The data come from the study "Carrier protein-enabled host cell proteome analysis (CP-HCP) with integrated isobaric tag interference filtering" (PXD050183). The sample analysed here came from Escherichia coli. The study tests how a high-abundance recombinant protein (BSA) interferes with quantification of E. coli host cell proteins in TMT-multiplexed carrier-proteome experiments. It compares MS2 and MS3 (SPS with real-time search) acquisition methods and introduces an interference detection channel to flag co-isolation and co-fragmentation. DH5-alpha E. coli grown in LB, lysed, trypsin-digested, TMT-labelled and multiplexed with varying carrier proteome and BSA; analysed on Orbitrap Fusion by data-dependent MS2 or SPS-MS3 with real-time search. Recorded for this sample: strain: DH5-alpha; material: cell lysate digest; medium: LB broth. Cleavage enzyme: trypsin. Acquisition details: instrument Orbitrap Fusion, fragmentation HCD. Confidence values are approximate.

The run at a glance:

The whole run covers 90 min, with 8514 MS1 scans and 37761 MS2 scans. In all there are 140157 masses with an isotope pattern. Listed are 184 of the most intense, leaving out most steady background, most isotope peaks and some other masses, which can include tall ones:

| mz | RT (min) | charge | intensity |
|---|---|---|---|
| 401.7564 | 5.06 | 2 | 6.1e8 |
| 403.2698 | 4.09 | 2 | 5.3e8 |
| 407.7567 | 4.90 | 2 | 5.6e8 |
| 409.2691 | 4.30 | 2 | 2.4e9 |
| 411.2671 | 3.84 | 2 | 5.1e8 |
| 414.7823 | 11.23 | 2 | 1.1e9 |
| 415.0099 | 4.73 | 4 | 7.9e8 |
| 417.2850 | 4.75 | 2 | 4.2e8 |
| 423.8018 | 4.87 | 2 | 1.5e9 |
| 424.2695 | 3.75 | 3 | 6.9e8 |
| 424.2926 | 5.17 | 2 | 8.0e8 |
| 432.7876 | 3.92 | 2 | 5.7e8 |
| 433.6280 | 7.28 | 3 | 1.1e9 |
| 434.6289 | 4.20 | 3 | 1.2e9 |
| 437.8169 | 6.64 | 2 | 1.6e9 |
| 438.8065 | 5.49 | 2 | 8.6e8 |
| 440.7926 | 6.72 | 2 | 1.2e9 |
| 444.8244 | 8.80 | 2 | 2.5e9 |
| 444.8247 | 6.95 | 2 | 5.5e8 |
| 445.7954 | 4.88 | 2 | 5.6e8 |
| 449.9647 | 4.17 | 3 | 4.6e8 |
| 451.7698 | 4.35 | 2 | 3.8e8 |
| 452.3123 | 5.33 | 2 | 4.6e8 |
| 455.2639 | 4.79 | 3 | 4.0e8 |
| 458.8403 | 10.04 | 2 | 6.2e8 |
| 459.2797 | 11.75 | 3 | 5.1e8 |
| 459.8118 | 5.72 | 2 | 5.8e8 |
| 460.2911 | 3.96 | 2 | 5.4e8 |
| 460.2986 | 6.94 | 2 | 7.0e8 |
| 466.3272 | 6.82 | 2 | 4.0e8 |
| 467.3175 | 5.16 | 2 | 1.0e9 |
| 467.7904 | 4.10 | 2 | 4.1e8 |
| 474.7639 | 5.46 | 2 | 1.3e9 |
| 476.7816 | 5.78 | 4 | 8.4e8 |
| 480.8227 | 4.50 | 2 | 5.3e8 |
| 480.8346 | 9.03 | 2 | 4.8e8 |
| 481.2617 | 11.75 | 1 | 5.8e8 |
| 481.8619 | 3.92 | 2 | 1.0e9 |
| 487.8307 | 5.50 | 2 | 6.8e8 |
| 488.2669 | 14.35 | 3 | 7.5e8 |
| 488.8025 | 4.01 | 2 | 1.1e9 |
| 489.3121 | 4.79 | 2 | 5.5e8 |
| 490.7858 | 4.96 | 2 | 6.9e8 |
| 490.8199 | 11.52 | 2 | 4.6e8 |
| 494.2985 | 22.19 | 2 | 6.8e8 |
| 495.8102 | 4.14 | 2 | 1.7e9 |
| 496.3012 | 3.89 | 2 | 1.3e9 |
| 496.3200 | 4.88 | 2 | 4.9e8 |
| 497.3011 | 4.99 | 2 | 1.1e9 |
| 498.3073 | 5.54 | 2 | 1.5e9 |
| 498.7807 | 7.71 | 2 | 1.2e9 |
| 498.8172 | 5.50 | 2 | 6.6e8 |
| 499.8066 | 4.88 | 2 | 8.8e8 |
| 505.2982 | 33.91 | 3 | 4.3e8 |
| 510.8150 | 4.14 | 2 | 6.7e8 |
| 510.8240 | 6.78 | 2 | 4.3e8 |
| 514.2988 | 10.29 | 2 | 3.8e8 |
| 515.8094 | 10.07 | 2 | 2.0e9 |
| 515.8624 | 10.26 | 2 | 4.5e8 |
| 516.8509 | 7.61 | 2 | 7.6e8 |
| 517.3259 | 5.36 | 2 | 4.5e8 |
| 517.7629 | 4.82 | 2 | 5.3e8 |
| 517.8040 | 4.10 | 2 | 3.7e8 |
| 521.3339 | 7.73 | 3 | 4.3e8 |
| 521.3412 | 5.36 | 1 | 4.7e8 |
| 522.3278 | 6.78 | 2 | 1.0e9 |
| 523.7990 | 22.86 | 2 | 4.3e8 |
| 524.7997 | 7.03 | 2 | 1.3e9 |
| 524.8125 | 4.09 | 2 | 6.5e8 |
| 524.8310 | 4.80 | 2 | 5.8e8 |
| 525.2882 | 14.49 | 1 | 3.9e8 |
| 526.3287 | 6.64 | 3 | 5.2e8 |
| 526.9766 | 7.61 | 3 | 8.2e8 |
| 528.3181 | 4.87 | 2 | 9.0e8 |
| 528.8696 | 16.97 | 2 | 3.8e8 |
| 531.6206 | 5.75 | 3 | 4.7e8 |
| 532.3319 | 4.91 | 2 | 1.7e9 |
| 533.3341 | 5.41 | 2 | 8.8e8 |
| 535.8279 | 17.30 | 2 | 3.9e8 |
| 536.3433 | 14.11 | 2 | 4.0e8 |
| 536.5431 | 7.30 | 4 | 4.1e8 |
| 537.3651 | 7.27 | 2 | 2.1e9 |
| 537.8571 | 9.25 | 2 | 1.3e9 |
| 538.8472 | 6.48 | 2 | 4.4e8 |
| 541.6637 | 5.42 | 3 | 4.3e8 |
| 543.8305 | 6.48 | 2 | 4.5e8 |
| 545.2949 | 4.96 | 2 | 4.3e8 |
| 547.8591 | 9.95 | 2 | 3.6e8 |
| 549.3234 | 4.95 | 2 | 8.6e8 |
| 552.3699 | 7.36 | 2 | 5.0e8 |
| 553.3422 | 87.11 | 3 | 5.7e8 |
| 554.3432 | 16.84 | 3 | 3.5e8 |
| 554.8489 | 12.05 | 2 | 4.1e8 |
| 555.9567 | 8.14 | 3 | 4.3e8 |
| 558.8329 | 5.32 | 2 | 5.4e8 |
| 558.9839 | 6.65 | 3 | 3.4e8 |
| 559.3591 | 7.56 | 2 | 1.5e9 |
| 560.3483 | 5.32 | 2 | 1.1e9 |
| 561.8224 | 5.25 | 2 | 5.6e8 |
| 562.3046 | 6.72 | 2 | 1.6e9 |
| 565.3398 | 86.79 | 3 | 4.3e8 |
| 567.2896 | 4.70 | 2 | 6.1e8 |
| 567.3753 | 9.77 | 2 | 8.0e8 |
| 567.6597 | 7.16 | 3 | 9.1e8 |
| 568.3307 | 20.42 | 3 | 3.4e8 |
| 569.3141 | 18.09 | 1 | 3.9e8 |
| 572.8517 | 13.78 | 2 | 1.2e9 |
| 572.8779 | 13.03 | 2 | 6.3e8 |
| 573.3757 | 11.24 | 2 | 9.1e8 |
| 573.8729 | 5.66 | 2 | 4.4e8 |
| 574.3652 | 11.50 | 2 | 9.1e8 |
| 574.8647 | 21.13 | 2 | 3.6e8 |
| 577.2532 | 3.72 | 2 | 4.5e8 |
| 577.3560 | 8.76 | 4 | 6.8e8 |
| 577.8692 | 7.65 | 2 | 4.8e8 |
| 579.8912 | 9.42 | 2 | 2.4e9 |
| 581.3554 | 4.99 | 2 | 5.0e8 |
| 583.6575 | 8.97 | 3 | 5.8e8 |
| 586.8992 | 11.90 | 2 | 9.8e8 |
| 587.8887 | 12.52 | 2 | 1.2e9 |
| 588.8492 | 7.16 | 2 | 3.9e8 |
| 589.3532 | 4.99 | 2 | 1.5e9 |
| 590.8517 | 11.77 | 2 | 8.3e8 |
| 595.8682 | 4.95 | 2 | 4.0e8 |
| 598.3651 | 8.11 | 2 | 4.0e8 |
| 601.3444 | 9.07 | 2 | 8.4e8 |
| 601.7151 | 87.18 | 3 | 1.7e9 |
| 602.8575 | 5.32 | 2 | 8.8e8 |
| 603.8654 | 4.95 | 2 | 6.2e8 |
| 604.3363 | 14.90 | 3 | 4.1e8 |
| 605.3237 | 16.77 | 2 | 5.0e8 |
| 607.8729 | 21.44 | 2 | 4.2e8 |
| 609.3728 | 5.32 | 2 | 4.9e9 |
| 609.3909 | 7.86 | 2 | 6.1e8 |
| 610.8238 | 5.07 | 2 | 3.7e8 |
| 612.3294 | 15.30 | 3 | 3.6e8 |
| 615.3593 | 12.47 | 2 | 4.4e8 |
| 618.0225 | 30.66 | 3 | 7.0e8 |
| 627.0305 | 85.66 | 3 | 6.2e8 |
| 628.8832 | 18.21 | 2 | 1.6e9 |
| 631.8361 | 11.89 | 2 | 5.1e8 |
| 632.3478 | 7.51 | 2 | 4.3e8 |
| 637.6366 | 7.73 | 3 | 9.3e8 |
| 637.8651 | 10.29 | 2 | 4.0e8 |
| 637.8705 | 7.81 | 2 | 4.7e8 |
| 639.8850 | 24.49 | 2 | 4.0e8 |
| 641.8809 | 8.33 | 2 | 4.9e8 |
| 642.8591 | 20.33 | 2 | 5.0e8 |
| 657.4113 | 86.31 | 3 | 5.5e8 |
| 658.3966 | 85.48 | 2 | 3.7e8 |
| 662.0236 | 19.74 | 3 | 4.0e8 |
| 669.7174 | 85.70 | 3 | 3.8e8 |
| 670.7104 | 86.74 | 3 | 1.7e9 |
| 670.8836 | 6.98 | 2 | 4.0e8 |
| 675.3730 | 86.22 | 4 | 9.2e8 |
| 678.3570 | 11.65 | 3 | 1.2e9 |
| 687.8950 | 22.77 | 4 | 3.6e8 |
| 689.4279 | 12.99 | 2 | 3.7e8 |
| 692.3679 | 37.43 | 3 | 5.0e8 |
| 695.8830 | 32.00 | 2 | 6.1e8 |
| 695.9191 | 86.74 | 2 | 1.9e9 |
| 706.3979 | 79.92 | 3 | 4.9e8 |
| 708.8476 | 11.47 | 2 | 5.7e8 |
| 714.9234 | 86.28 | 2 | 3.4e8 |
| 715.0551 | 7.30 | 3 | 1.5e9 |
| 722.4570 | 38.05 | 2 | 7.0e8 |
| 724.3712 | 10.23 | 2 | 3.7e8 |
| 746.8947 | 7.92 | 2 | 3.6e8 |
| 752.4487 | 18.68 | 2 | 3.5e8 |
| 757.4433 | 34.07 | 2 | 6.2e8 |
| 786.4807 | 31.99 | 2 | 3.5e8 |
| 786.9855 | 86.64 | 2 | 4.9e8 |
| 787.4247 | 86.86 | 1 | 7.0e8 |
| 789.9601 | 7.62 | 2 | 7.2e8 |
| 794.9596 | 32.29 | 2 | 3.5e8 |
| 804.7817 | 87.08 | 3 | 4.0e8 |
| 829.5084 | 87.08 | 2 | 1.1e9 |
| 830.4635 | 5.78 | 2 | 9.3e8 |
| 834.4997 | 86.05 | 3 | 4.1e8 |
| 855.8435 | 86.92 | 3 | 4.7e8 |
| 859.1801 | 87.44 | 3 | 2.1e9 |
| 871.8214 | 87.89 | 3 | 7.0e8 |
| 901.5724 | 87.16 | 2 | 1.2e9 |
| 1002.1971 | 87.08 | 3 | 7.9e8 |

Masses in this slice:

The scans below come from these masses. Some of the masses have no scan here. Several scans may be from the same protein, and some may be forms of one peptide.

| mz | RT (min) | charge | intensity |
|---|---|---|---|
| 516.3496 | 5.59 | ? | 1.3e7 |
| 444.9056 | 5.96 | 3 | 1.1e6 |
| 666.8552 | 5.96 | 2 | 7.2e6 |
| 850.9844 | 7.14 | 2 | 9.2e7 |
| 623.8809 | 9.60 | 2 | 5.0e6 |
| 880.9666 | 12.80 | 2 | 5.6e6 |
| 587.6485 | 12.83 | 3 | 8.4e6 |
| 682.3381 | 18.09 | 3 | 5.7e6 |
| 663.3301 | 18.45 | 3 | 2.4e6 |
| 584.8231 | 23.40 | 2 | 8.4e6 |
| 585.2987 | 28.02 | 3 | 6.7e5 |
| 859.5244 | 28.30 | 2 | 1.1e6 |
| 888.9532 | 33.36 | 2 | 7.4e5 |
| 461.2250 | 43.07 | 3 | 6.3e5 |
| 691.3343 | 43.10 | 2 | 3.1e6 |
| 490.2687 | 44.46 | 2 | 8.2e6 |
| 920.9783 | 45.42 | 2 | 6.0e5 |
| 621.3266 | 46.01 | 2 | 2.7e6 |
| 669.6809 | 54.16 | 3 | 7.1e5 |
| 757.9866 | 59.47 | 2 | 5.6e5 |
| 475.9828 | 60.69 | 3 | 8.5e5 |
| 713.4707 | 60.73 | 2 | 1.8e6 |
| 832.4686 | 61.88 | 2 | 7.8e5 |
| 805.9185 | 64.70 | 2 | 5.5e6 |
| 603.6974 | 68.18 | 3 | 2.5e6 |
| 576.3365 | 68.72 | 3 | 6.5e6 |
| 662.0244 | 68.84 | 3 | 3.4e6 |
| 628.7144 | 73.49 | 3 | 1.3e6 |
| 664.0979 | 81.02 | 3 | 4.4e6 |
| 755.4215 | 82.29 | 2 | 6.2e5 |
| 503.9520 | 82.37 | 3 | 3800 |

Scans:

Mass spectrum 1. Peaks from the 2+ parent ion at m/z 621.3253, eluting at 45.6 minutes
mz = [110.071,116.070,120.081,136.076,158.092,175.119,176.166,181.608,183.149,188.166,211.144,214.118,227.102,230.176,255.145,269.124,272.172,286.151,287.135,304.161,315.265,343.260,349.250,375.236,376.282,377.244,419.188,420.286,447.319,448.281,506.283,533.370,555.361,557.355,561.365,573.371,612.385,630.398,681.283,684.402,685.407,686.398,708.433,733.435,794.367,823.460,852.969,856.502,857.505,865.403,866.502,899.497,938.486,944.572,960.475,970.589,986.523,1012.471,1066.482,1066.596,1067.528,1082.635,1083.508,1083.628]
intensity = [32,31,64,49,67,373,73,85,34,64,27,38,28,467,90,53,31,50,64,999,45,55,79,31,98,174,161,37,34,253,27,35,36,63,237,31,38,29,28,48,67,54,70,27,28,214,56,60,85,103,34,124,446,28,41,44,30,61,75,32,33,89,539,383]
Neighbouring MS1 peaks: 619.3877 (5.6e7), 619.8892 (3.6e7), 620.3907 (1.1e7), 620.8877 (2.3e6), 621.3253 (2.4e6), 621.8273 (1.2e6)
Call: [TMT6plex]-FALFDDER
P(correct): 0.99
Ions assigned:
mz,ion
120.08,imm. F
158.09,y1-NH3
175.12,y1
286.15,y2-H2O
287.14,y2-NH3
304.16,y2
349.25,a1
377.24,b1
419.19,y3
420.29,a2
448.28,b2
533.37,a3
561.37,b3
681.28,y5
708.43,b4
794.37,y6
823.46,b5
865.40,y7
938.49,b6
1067.53,b7

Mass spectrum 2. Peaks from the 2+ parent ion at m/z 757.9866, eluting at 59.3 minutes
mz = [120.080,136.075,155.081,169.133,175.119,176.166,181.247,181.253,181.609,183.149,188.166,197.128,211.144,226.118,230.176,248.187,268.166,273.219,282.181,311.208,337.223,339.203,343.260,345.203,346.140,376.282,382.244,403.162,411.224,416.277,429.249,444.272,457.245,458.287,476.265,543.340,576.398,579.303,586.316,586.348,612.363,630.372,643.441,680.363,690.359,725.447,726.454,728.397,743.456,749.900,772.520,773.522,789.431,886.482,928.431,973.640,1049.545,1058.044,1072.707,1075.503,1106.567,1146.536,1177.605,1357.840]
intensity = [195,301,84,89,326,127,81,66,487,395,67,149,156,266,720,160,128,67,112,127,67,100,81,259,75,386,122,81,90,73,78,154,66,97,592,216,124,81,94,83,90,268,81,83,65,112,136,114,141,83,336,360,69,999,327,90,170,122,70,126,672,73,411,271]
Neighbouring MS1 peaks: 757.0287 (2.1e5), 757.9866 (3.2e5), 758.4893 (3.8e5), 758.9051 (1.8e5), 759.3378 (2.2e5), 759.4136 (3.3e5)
Call: [TMT6plex]-DVVSIPVTVK[TMT6plex]
P(correct): 0.99
Ions assigned:
mz,ion
345.20,b1
376.28,y1
416.28,a2
444.27,b2
543.34,b3
576.40,y3
612.36,b4-H2O
630.37,b4
725.45,b5-H2O
743.46,b5
772.52,y5

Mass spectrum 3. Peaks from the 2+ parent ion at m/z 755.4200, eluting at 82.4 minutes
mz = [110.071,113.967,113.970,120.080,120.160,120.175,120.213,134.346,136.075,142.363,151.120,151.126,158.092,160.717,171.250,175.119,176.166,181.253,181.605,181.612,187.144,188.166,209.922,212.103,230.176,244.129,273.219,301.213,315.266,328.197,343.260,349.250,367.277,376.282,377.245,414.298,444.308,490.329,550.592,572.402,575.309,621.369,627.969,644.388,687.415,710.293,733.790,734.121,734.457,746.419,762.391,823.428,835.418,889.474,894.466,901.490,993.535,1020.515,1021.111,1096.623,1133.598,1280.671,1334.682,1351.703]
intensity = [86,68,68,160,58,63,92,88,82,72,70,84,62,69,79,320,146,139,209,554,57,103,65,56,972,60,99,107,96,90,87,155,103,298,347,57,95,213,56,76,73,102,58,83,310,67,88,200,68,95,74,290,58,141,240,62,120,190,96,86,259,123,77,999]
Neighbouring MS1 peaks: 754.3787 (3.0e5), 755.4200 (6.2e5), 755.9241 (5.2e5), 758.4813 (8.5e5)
Call: [TMT6plex]-FLMSDAVTAGLR
P(correct): 0.99
Ions assigned:
mz,ion
120.08,imm. F
158.09,y1-NH3
175.12,y1
328.20,y3-NH3
349.25,a1
377.25,b1
490.33,b2
621.37,b3
687.42,y7
746.42,precursor-H2O²⁺
823.43,b5
889.47,y9
894.47,b6
993.54,b7
1020.52,y10
1133.60,y11

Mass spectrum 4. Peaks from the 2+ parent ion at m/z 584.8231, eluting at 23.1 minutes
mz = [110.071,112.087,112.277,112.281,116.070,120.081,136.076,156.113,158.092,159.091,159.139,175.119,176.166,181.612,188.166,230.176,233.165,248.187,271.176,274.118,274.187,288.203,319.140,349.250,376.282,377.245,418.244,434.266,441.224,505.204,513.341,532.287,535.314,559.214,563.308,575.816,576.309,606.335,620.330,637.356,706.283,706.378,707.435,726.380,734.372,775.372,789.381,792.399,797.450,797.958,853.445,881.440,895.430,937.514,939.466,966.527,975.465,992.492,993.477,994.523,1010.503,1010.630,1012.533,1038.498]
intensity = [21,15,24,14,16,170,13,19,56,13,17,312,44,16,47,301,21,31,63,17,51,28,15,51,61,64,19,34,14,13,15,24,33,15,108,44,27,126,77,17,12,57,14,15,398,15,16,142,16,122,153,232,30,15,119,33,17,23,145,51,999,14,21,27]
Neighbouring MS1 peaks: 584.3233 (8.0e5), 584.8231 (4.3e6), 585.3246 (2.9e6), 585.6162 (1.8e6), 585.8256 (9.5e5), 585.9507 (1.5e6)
Call: [TMT6plex]-FGEGNFLR
P(correct): 0.99
Ions assigned:
mz,ion
112.09,imm. R-NH3
120.08,imm. F
158.09,y1-NH3
175.12,y1
271.18,y2-NH3
288.20,y2
319.14,internal GNF
349.25,a1
377.25,b1
418.24,y3-NH3
434.27,b2
532.29,y4-NH3
535.31,a3
563.31,b3
575.82,precursor-H2O²⁺
576.31,precursor-NH3²⁺
606.34,y5
620.33,b4
706.38,a5
734.37,b5
775.37,y7-NH3
792.40,y7
853.45,a6
881.44,b6
966.53,a7
994.52,b7

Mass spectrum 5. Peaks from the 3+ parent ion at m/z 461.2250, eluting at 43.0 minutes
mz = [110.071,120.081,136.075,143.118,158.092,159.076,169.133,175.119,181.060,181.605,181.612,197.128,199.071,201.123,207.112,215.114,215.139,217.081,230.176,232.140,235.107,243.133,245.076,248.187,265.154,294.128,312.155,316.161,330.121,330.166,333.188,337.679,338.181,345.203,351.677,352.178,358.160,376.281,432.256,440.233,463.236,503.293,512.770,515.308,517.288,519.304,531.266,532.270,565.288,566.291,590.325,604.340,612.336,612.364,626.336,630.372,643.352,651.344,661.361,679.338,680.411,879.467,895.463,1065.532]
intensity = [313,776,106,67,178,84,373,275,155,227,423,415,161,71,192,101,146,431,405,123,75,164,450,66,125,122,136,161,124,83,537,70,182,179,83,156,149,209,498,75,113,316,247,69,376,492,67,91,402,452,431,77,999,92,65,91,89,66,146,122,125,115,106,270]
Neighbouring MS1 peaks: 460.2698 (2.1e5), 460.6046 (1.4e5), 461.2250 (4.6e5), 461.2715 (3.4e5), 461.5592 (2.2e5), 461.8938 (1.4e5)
Call: DELESFASAVTGR
P(correct): 0.99
Ions assigned:
mz,ion
120.08,imm. F
158.09,y1-NH3
175.12,y1
215.11,y2-NH3
217.08,a2
232.14,y2
245.08,b2
316.16,y3-NH3
330.17,a3
333.19,y3
358.16,b3
432.26,y4
503.29,y5
590.33,y6
643.35,y7-H2O
661.36,y7
895.46,y9

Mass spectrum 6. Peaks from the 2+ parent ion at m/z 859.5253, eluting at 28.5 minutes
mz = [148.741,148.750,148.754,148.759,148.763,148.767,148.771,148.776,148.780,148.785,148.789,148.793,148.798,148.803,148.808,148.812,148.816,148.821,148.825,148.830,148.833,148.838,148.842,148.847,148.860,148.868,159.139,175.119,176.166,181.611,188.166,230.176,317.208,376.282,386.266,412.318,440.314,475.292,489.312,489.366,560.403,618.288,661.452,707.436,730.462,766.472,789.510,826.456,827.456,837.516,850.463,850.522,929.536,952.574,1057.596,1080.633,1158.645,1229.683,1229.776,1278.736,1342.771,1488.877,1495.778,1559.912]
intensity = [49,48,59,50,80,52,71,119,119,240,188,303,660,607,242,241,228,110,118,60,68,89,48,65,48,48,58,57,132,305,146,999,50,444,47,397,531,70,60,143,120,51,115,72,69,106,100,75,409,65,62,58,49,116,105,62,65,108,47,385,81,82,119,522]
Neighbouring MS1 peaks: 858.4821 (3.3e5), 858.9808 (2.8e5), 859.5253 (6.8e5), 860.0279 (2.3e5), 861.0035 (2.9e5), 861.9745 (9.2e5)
Call: [TMT6plex]-PLPTQYQTAIK[TMT6plex]
P(correct): 0.99
Ions assigned:
mz,ion
376.28,y1
412.32,a2
440.31,b2
489.37,y2
560.40,y3
661.45,y4
766.47,b5
789.51,y5
850.52,precursor-H2O²⁺
929.54,b6
952.57,y6
1057.60,b7
1080.63,y7
1158.65,b8
1229.68,b9
1278.74,y9
1342.77,b10

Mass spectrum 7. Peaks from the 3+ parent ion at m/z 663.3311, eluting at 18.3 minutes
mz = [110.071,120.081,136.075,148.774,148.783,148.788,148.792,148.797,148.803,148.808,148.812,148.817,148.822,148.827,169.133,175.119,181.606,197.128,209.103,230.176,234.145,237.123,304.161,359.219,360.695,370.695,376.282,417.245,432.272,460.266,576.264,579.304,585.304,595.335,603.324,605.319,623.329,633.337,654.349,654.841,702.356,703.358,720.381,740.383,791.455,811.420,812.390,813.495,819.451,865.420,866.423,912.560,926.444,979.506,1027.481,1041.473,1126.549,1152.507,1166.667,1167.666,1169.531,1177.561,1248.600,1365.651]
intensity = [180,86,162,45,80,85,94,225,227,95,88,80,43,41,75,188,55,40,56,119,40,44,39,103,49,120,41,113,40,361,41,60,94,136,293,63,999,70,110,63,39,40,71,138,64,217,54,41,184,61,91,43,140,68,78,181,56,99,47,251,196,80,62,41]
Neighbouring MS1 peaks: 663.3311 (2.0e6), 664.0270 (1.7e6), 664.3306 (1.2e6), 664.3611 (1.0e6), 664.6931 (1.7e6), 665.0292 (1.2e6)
Call: [TMT6plex]-ETYPVQDDAHWLER
P(correct): 0.99
Ions assigned:
mz,ion
110.07,imm. H
136.08,imm. Y
169.13,internal PV-CO
175.12,y1
197.13,internal PV
209.10,internal AH
304.16,y2
370.70,y5²⁺
417.25,y3
576.26,y9-H2O²⁺
595.34,a3
603.32,y4
605.32,b3-H2O
623.33,b3
720.38,b4
740.38,y5
811.42,y6
819.45,b5
926.44,y7
1041.47,y8
1152.51,y9-NH3
1169.53,y9
1177.56,b8
1248.60,b9
1365.65,y11

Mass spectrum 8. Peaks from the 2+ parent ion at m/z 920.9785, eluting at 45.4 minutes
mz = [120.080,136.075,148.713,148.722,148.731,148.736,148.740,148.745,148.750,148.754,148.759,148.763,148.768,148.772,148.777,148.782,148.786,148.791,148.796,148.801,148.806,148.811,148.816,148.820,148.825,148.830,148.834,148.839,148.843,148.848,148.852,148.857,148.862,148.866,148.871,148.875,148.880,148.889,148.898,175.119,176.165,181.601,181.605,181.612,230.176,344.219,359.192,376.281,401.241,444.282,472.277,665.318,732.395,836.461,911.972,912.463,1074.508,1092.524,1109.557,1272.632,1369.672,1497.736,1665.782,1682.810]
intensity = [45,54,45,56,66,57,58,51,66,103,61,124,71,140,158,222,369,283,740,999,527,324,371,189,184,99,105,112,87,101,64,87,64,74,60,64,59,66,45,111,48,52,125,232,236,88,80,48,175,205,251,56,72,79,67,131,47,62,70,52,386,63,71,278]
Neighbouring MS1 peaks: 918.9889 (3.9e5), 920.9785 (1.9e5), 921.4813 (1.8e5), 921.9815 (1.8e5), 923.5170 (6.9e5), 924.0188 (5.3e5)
Call: [TMT6plex]-NGAPYGSESLFNSLR
P(correct): 0.99
Ions assigned:
mz,ion
120.08,imm. F
136.08,imm. Y
175.12,y1
344.22,b1
401.24,b2
444.28,a3
472.28,b3
732.40,b5
836.46,y7
911.97,precursor-H2O²⁺
912.46,precursor-NH3²⁺
1074.51,b9-H2O
1092.52,b9
1109.56,y10
1272.63,y11
1369.67,y12
1497.74,y14

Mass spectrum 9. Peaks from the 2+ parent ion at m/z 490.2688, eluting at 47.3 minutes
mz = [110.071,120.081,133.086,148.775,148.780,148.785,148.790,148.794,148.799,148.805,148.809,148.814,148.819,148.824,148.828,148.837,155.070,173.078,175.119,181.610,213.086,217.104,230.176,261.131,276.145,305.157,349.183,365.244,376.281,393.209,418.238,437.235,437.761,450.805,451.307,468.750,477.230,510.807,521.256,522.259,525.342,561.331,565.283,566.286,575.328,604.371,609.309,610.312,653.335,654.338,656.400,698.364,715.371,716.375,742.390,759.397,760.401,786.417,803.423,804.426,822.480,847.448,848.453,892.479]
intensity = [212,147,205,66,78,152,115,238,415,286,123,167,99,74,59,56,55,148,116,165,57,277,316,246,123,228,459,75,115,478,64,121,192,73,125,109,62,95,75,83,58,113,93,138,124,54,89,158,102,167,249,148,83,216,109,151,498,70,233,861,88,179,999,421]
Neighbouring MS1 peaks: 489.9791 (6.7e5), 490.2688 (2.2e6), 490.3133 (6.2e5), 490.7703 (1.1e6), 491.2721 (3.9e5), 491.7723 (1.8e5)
Call: not identified

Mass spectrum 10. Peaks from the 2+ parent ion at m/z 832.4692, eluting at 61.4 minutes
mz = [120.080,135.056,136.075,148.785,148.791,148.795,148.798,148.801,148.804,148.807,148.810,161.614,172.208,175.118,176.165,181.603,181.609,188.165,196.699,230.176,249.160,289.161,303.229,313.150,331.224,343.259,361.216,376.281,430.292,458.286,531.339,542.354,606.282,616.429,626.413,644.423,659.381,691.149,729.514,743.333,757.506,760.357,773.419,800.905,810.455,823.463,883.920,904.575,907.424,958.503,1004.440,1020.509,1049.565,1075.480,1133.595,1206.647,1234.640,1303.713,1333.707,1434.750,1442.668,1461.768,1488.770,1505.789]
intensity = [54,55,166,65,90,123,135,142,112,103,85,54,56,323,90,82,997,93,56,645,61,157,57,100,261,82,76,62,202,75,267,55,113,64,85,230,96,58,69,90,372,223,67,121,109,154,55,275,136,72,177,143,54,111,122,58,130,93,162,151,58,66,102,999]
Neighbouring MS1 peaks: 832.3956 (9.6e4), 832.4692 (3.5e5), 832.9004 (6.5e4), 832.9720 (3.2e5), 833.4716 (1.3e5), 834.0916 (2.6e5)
Call: [TMT6plex]-TVTLLFPSTGENR
P(correct): 0.99
Ions assigned:
mz,ion
120.08,imm. F
175.12,y1
289.16,y2
303.23,a1
331.22,b1
430.29,b2
531.34,b3
626.41,b4-H2O
644.42,b4
743.33,y7-NH3
757.51,b5
760.36,y7
823.46,precursor-H2O²⁺
904.58,b6
907.42,y8
1020.51,y9
1133.60,y10
1234.64,y11
1333.71,y12

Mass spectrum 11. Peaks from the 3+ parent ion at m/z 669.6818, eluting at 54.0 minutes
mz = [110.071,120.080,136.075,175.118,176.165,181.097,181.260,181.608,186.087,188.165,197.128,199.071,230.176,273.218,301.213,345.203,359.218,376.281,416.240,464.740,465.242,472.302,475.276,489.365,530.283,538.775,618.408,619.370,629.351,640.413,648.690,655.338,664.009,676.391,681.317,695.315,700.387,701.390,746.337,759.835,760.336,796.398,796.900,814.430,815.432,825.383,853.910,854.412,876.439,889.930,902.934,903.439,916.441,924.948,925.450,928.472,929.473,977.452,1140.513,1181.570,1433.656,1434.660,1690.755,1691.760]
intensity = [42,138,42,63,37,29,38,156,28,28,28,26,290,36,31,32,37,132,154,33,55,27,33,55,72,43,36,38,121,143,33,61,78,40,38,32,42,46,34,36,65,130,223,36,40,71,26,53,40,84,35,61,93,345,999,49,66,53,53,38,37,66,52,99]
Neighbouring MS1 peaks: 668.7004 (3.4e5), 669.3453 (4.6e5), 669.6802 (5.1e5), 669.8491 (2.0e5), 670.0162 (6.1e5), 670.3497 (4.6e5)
Call: [TMT6plex]-EIFGSSDTDADPVAVVR
P(correct): 0.90
Ions assigned:
mz,ion
120.08,imm. F
175.12,y1
359.22,b1
472.30,b2
619.37,b3
640.41,y6
664.01,precursor-NH3³⁺
676.39,b4
1181.57,b9

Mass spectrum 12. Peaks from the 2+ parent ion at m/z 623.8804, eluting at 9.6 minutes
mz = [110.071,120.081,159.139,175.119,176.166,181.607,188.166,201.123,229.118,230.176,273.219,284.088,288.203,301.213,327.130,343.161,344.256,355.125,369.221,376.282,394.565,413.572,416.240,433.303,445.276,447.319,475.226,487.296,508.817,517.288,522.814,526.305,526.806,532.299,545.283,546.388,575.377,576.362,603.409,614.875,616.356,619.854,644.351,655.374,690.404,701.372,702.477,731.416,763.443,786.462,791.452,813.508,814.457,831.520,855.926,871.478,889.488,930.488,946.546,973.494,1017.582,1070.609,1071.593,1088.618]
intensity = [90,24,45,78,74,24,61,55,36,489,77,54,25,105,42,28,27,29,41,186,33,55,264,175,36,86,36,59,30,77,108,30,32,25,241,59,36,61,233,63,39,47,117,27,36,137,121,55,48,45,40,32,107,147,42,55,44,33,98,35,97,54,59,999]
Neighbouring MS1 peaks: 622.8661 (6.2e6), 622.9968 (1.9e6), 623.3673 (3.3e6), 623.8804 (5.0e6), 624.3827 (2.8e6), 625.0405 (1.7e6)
Call: [TMT6plex]-ADEVGLGK[TMT6plex]
P(correct): 0.99
Ions assigned:
mz,ion
273.22,a1
301.21,b1
376.28,y1
416.24,b2
433.30,y2
517.29,a3
545.28,b3
546.39,y3
603.41,y4
614.88,precursor-H2O²⁺
616.36,a4
644.35,b4
701.37,b5
702.48,y5
786.46,a6
813.51,y6-H2O
814.46,b6
831.52,y6
871.48,b7
946.55,y7

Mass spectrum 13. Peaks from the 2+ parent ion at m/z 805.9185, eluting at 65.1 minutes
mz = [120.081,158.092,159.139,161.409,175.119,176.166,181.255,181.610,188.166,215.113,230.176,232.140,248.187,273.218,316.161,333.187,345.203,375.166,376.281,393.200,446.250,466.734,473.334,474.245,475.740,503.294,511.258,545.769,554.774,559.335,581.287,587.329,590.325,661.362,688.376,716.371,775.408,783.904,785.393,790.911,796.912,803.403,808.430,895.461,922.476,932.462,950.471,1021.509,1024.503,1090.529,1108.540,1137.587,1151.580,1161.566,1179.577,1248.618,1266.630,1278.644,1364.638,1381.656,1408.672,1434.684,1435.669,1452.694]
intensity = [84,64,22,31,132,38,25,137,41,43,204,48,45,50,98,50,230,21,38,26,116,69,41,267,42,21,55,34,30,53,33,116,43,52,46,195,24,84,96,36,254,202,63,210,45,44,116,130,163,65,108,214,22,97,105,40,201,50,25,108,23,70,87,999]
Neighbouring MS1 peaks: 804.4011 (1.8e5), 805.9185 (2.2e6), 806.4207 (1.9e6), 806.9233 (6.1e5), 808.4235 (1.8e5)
Against scan 5, this peptide measures about 229.17 Da heavier. The peaks in common include that scan's y1, y2, y3, y5, y6, y7 and y9. Shifted by that mass: scan 5's b2 to 474.25, b3 to 587.33.
Call: [TMT6plex]-DELESFASAVTGR
P(correct): 0.99
Ions assigned:
mz,ion
120.08,imm. F
158.09,y1-NH3
175.12,y1
215.11,y2-NH3
232.14,y2
316.16,y3-NH3
333.19,y3
345.20,b1
446.25,a2
474.25,b2
503.29,y5
559.34,a3
587.33,b3
590.33,y6
661.36,y7
688.38,a4
716.37,b4
775.41,a5
785.39,b5-H2O
796.91,precursor-H2O²⁺
803.40,b5
808.43,y8
895.46,y9
922.48,a6
932.46,b6-H2O
950.47,b6
1021.51,b7
1024.50,y10
1090.53,b8-H2O
1108.54,b8
1137.59,y11
1151.58,a9
1161.57,b9-H2O
1179.58,b9
1248.62,y12-H2O
1266.63,y12
1278.64,b10

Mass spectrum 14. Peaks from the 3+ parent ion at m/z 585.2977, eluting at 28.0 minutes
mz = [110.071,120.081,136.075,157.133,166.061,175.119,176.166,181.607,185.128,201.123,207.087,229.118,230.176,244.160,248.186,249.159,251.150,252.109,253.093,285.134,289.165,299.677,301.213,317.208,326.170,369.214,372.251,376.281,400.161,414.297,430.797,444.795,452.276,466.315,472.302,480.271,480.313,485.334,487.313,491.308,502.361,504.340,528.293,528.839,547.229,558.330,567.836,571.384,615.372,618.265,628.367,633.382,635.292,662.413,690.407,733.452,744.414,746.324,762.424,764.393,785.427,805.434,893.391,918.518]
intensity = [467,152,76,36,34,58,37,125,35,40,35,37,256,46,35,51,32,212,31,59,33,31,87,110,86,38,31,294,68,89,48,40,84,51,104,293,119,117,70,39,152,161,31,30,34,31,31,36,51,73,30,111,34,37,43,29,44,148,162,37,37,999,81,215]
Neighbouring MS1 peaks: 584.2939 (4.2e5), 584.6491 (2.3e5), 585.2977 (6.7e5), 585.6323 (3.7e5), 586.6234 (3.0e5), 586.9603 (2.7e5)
Call: FHDFAQFVEEQK[TMT6plex]
P(correct): 0.99
Ions assigned:
mz,ion
110.07,imm. H
120.08,imm. F
244.16,y2-NH3²⁺
285.13,b2
400.16,b3
487.31,y2-NH3
504.34,y2
547.23,b4
615.37,y3-H2O
618.27,b5
633.38,y3
744.41,y4-H2O
746.32,b6
762.42,y4
893.39,b7

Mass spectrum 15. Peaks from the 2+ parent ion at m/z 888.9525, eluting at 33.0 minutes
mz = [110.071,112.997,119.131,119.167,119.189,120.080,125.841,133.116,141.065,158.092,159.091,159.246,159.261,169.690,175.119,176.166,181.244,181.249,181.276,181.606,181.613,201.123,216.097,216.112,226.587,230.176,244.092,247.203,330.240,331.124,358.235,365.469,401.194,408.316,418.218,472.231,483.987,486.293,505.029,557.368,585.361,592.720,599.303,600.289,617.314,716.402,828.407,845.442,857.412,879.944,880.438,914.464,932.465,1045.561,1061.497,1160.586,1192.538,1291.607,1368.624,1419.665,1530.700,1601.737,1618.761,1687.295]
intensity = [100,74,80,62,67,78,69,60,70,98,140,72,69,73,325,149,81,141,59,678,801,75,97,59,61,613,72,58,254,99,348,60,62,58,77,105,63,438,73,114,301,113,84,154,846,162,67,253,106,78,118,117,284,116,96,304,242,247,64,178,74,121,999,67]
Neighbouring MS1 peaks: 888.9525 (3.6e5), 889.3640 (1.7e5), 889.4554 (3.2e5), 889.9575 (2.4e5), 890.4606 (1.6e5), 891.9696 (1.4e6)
Call: [TMT6plex]-QQVMESLDQAGWR
P(correct): 0.99
Ions assigned:
mz,ion
158.09,y1-NH3
159.09,imm. W
175.12,y1
201.12,internal SL
216.10,internal DQ-CO
244.09,internal DQ
330.24,a1
358.24,b1
401.19,y3-NH3
418.22,y3
472.23,y4-NH3
486.29,b2
557.37,a3
585.36,b3
600.29,y5-NH3
617.31,y5
716.40,b4
828.41,b5-NH3
845.44,b5
879.94,precursor-H2O²⁺
880.44,precursor-NH3²⁺
914.46,b6-H2O
932.47,b6
1045.56,b7
1061.50,y9
1160.59,b8
1192.54,y10
1291.61,y11
1419.67,y12

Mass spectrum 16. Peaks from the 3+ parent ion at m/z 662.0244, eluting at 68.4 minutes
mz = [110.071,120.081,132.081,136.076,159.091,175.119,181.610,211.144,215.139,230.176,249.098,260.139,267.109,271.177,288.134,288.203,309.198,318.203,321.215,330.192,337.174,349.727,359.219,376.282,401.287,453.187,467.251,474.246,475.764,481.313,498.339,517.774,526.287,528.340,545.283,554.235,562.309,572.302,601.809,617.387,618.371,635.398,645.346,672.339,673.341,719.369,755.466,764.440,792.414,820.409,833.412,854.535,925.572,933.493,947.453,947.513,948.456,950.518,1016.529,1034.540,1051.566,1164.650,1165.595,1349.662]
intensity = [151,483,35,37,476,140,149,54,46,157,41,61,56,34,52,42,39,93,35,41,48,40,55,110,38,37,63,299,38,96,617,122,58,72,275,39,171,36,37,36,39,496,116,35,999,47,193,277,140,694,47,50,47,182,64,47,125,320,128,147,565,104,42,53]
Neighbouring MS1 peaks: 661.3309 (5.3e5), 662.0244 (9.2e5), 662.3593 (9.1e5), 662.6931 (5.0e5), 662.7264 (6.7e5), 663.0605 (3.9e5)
Call: [TMT6plex]-EDAQFITWEHPLIR
P(correct): 0.99
Ions assigned:
mz,ion
110.07,imm. H
120.08,imm. F
159.09,imm. W
175.12,y1
211.14,internal PL
215.14,internal IT
249.10,internal EH-H2O
260.14,internal TW-CO
267.11,internal EH
271.18,y2-NH3
288.13,internal TW
288.20,y2
318.20,y5²⁺
401.29,y3
453.19,internal WEH
467.25,y7-NH3²⁺
474.25,b2
475.76,y7²⁺
481.31,y4-NH3
498.34,y4
517.77,y8-NH3²⁺
526.29,y8²⁺
545.28,b3
554.24,internal TWEH
618.37,y5-NH3
635.40,y5
673.34,b4
764.44,y6
792.41,a5
820.41,b5
933.49,b6
950.52,y7
1016.53,b7-H2O
1034.54,b7
1051.57,y8
1164.65,y9
1349.66,b9

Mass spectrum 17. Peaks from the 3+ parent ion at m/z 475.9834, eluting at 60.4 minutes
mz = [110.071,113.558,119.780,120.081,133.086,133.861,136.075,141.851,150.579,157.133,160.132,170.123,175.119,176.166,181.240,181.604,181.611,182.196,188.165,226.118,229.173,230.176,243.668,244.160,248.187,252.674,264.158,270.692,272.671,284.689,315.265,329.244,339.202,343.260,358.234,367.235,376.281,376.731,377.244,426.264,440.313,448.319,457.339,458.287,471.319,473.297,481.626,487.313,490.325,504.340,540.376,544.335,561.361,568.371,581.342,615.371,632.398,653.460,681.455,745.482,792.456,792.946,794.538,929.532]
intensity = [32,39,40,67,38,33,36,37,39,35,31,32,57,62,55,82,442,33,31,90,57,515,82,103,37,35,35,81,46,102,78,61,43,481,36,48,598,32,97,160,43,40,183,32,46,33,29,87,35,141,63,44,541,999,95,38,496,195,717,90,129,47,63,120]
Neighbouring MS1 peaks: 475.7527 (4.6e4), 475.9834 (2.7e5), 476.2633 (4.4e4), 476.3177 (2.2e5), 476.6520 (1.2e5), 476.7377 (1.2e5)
Call: [TMT6plex]-LPQLLAGQK[TMT6plex]
P(correct): 0.99
Ions assigned:
mz,ion
244.16,y2-NH3²⁺
252.67,y2²⁺
272.67,y3-NH3²⁺
315.27,a1
343.26,b1
376.28,y1
440.31,b2
487.31,y2-NH3
504.34,y2
540.38,a3
544.34,y3-NH3
561.36,y3
568.37,b3
615.37,y4-NH3
632.40,y4
653.46,a4
681.46,b4
745.48,y5
794.54,b5

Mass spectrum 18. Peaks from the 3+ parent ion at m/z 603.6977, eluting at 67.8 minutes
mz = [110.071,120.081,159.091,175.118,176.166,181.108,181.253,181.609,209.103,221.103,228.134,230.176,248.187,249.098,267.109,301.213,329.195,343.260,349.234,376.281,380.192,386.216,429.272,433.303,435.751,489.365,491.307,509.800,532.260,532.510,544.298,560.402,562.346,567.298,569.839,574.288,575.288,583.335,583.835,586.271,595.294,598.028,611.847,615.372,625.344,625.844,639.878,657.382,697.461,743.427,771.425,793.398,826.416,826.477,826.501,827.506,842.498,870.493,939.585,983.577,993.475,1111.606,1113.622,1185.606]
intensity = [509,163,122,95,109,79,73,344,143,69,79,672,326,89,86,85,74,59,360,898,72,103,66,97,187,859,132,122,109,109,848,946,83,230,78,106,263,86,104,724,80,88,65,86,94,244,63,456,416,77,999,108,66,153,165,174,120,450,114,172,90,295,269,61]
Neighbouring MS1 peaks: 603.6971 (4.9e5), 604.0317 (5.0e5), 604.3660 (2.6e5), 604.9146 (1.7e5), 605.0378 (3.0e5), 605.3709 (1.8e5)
Call: [TMT6plex]-AGADINVLEHALK[TMT6plex]
P(correct): 0.99
Ions assigned:
mz,ion
110.07,imm. H
181.11,internal HA-CO
209.10,internal HA
249.10,internal EH-H2O
267.11,internal EH
301.21,b1
349.23,y4²⁺
376.28,y1
429.27,b3
489.37,y2
544.30,b4
560.40,y3
598.03,precursor-NH3³⁺
625.34,b10²⁺
657.38,b5
697.46,y4
743.43,a6
771.43,b6
826.50,y5
827.51,y5 13C
842.50,a7
870.49,b7
939.59,y6
983.58,b8

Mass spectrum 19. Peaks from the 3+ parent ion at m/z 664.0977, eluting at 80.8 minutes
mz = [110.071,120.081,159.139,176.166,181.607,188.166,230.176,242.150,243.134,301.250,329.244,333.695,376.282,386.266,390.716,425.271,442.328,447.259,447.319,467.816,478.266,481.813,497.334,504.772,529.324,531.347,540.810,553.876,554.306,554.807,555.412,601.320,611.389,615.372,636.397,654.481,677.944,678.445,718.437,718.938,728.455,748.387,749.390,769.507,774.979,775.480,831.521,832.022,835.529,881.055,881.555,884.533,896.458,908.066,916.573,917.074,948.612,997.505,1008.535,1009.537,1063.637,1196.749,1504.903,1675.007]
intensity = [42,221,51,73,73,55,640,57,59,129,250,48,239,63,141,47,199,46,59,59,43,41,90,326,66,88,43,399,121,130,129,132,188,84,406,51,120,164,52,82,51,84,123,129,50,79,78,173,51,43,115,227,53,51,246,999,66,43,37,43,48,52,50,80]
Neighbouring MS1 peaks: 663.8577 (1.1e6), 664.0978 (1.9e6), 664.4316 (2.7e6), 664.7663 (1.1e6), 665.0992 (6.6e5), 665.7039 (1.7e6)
Call: [TMT6plex]-VLIVDDIK[TMT6plex]PYK[TMT6plex]
P(correct): 0.99
Ions assigned:
mz,ion
301.25,a1
329.24,b1
376.28,y1
442.33,b2
497.33,y4²⁺
553.88,y5²⁺
555.41,b3
611.39,y6²⁺
636.40,y3
654.48,b4
677.94,b8²⁺
678.45,b8²⁺ 13C
718.44,y8²⁺
718.94,y8²⁺ 13C
769.51,b5
774.98,y9²⁺
775.48,y9²⁺ 13C
831.52,y10²⁺
884.53,b6

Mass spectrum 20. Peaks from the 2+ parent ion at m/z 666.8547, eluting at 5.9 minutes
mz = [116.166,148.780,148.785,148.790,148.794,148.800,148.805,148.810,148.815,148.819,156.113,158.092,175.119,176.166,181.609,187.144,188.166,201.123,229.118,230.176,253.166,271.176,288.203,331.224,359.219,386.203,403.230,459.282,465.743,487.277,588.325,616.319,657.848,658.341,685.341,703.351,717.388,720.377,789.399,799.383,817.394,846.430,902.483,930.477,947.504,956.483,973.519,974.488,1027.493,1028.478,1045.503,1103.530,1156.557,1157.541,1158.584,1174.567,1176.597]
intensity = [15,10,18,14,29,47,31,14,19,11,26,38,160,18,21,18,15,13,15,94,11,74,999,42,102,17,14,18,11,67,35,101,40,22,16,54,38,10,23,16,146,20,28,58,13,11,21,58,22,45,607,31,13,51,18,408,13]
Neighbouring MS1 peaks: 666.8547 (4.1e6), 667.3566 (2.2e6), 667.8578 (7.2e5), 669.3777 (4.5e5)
Call: [TMT6plex]-EQESNLDLR
P(correct): 0.99
Ions assigned:
mz,ion
158.09,y1-NH3
175.12,y1
201.12,internal LD-CO
229.12,internal LD
271.18,y2-NH3
288.20,y2
331.22,a1
359.22,b1
386.20,y3-NH3
403.23,y3
459.28,a2
487.28,b2
588.33,a3
616.32,b3
657.85,precursor-H2O²⁺
658.34,precursor-NH3²⁺
685.34,b4-H2O
703.35,b4
717.39,y6
789.40,a5
799.38,b5-H2O
817.39,b5
846.43,y7
902.48,a6
930.48,b6
956.48,y8-H2O
974.49,y8
1027.49,b7-H2O
1028.48,b7-NH3
1045.50,b7
1158.58,b8

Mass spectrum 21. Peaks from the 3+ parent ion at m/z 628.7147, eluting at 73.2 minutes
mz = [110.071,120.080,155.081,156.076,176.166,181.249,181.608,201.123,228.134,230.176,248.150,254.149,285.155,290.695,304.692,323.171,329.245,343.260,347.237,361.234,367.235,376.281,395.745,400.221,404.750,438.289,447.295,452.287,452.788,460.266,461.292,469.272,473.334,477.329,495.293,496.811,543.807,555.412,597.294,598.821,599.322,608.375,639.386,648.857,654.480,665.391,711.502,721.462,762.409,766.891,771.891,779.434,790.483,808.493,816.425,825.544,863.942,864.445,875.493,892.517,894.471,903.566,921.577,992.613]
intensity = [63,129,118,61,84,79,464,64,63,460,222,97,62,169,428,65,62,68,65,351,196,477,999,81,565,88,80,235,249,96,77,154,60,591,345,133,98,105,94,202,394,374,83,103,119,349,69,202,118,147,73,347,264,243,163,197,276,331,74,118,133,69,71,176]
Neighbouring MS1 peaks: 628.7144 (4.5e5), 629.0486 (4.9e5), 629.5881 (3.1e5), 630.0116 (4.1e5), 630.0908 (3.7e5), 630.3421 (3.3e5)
Call: [TMT6plex]-HQLLSIALNGMTK[TMT6plex]
P(correct): 0.95
Ions assigned:
mz,ion
110.07,imm. H
201.12,internal LS
228.13,internal LN
248.15,b2²⁺
285.16,internal LNG
304.69,b3²⁺
361.23,b4²⁺
367.24,b1
376.28,y1
395.75,b5-H2O²⁺
404.75,b5²⁺
452.29,b6-H2O²⁺
452.79,b6-H2O²⁺ 13C
461.29,b6²⁺
477.33,y2
495.29,b2
496.81,b7²⁺
608.38,b3
665.39,y4
721.46,b4
762.41,y5-NH3
779.43,y5
790.48,b5-H2O
808.49,b5
875.49,y6-NH3
892.52,y6
903.57,b6-H2O
921.58,b6
992.61,b7

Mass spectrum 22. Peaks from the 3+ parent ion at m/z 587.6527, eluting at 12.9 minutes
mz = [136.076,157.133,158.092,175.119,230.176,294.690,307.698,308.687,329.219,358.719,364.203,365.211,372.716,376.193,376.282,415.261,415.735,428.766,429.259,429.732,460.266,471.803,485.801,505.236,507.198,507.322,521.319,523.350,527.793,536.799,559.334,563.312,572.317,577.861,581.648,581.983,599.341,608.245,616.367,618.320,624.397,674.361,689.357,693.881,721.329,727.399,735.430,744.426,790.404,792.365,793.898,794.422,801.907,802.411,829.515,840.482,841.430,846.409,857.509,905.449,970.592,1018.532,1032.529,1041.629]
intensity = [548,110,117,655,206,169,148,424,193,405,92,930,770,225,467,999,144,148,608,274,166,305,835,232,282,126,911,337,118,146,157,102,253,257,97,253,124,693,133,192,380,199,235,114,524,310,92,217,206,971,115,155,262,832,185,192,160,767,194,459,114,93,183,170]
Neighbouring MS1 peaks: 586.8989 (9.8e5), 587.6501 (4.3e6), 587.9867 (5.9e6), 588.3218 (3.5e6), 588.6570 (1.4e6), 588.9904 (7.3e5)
Call: [TMT6plex]-IRDDELTAIESNR
P(correct): 0.99
Ions assigned:
mz,ion
158.09,y1-NH3
175.12,y1
307.70,b3²⁺
365.21,b4²⁺
376.19,y3
429.73,b5²⁺
505.24,y4
527.79,b7-H2O²⁺
536.80,b7²⁺
563.31,b8-H2O²⁺
572.32,b8²⁺
581.65,precursor-H2O³⁺
618.32,y5
689.36,y6
790.40,y7
841.43,b5-NH3
1032.53,y9

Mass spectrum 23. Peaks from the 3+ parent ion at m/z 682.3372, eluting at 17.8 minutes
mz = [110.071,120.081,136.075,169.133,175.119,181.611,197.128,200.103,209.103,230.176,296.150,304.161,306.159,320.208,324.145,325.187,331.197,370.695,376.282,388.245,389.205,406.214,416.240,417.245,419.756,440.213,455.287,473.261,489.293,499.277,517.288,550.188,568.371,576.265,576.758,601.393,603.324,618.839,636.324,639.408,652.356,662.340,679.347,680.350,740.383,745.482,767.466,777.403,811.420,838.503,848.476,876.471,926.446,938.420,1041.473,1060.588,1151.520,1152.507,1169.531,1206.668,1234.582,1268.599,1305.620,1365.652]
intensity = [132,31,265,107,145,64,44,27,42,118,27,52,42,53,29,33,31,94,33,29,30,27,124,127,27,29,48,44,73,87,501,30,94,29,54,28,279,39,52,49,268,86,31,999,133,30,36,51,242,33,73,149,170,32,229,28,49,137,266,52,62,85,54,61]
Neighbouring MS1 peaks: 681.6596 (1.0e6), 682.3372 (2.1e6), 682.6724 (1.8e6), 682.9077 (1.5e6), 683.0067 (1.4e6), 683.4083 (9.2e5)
Against scan 7, the neutral mass is about 57.02 Da heavier. Shared peaks include that scan's y4, y5, y5²⁺, y6, y7, y8, y9 and y11. Shifted by that mass: that scan's b3 to 680.35 (b4 here), b4 to 777.40 (b5 here), b5 to 876.47 (b6 here), b8 to 1234.58 (b9 here), b9 to 1305.62 (b10 here).
Call: [TMT6plex]-GETYPVQDDAHWLER
P(correct): 0.99
Ions assigned:
mz,ion
110.07,imm. H
136.08,imm. Y
169.13,internal PV-CO
175.12,y1
197.13,internal PV
209.10,internal AH
296.15,internal HW-CO
304.16,y2
324.15,internal HW
325.19,internal PVQ
370.70,y5²⁺
406.21,y6²⁺
417.25,y3
440.21,internal PVQD
576.27,y9-H2O²⁺
576.76,y9-NH3²⁺
603.32,y4
662.34,b4-H2O
680.35,b4
740.38,y5
777.40,b5
811.42,y6
848.48,a6
876.47,b6
926.45,y7
1041.47,y8
1151.52,y9-H2O
1152.51,y9-NH3
1169.53,y9
1234.58,b9
1268.60,y10
1305.62,b10
1365.65,y11

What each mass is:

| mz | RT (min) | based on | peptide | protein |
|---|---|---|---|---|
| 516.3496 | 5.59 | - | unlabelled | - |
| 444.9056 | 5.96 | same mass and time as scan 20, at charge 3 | [TMT6plex]-EQESNLDLR | ychN |
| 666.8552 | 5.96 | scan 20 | [TMT6plex]-EQESNLDLR | ychN |
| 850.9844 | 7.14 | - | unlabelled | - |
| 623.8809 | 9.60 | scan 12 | [TMT6plex]-ADEVGLGK[TMT6plex] | rapA |
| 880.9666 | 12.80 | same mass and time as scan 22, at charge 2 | [TMT6plex]-IRDDELTAIESNR | rapA |
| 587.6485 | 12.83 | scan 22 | [TMT6plex]-IRDDELTAIESNR | rapA |
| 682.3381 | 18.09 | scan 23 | [TMT6plex]-GETYPVQDDAHWLER | uxaB |
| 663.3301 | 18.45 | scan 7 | [TMT6plex]-ETYPVQDDAHWLER | uxaB |
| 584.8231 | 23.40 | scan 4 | [TMT6plex]-FGEGNFLR | uxaB |
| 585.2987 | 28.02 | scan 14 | FHDFAQFVEEQK[TMT6plex] | rapA |
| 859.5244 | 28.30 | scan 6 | [TMT6plex]-PLPTQYQTAIK[TMT6plex] | rapA |
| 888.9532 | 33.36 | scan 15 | [TMT6plex]-QQVMESLDQAGWR | rapA |
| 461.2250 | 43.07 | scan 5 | DELESFASAVTGR | uxaB |
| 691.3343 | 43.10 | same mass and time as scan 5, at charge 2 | DELESFASAVTGR | uxaB |
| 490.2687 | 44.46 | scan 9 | unlabelled | - |
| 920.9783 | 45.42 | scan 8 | [TMT6plex]-NGAPYGSESLFNSLR | ychN |
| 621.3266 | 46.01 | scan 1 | [TMT6plex]-FALFDDER | rapA |
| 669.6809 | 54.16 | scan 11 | [TMT6plex]-EIFGSSDTDADPVAVVR | dusA |
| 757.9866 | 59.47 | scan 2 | [TMT6plex]-DVVSIPVTVK[TMT6plex] | dusA |
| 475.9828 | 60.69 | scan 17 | [TMT6plex]-LPQLLAGQK[TMT6plex] | uxaB |
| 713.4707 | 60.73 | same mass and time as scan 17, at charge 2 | [TMT6plex]-LPQLLAGQK[TMT6plex] | uxaB |
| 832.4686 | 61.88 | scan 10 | [TMT6plex]-TVTLLFPSTGENR | rapA |
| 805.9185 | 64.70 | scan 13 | [TMT6plex]-DELESFASAVTGR | uxaB |
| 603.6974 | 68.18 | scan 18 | [TMT6plex]-AGADINVLEHALK[TMT6plex] | dusA |
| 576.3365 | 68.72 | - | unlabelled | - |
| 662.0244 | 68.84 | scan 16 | [TMT6plex]-EDAQFITWEHPLIR | rapA |
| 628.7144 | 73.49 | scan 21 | [TMT6plex]-HQLLSIALNGMTK[TMT6plex] | uxaB |
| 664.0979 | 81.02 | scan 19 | [TMT6plex]-VLIVDDIK[TMT6plex]PYK[TMT6plex] | uxaB |
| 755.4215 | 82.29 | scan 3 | [TMT6plex]-FLMSDAVTAGLR | ychN |
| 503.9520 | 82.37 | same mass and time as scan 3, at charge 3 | [TMT6plex]-FLMSDAVTAGLR | ychN |

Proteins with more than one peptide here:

- Scans 1, 6, 10, 12, 14, 15, 16 and 22: 8 peptides of RNA polymerase-associated protein RapA (rapA, P60241). These scans cover residues 29-41, 176-183, 227-234, 336-347, 439-449, 772-785 and 931-956 of its 968 residues.
- Scans 2, 11 and 18: 3 peptides of tRNA-dihydrouridine(20/20a) synthase (dusA, Q8X5V6). These scans cover residues 144-153, 264-280 and 327-339 of its 345 residues.
- Scans 3, 8 and 20: 3 peptides of Protein YchN (ychN, P0AB53). These scans cover residues 9-23, 30-38 and 40-51 of its 117 residues.
- Scans 4, 5, 7, 13, 17, 19, 21 and 23: 7 peptides of Altronate oxidoreductase (uxaB, P0A6L8). These scans cover residues 21-28, 268-278, 334-346, 354-366, 372-380 and 406-420 of its 483 residues.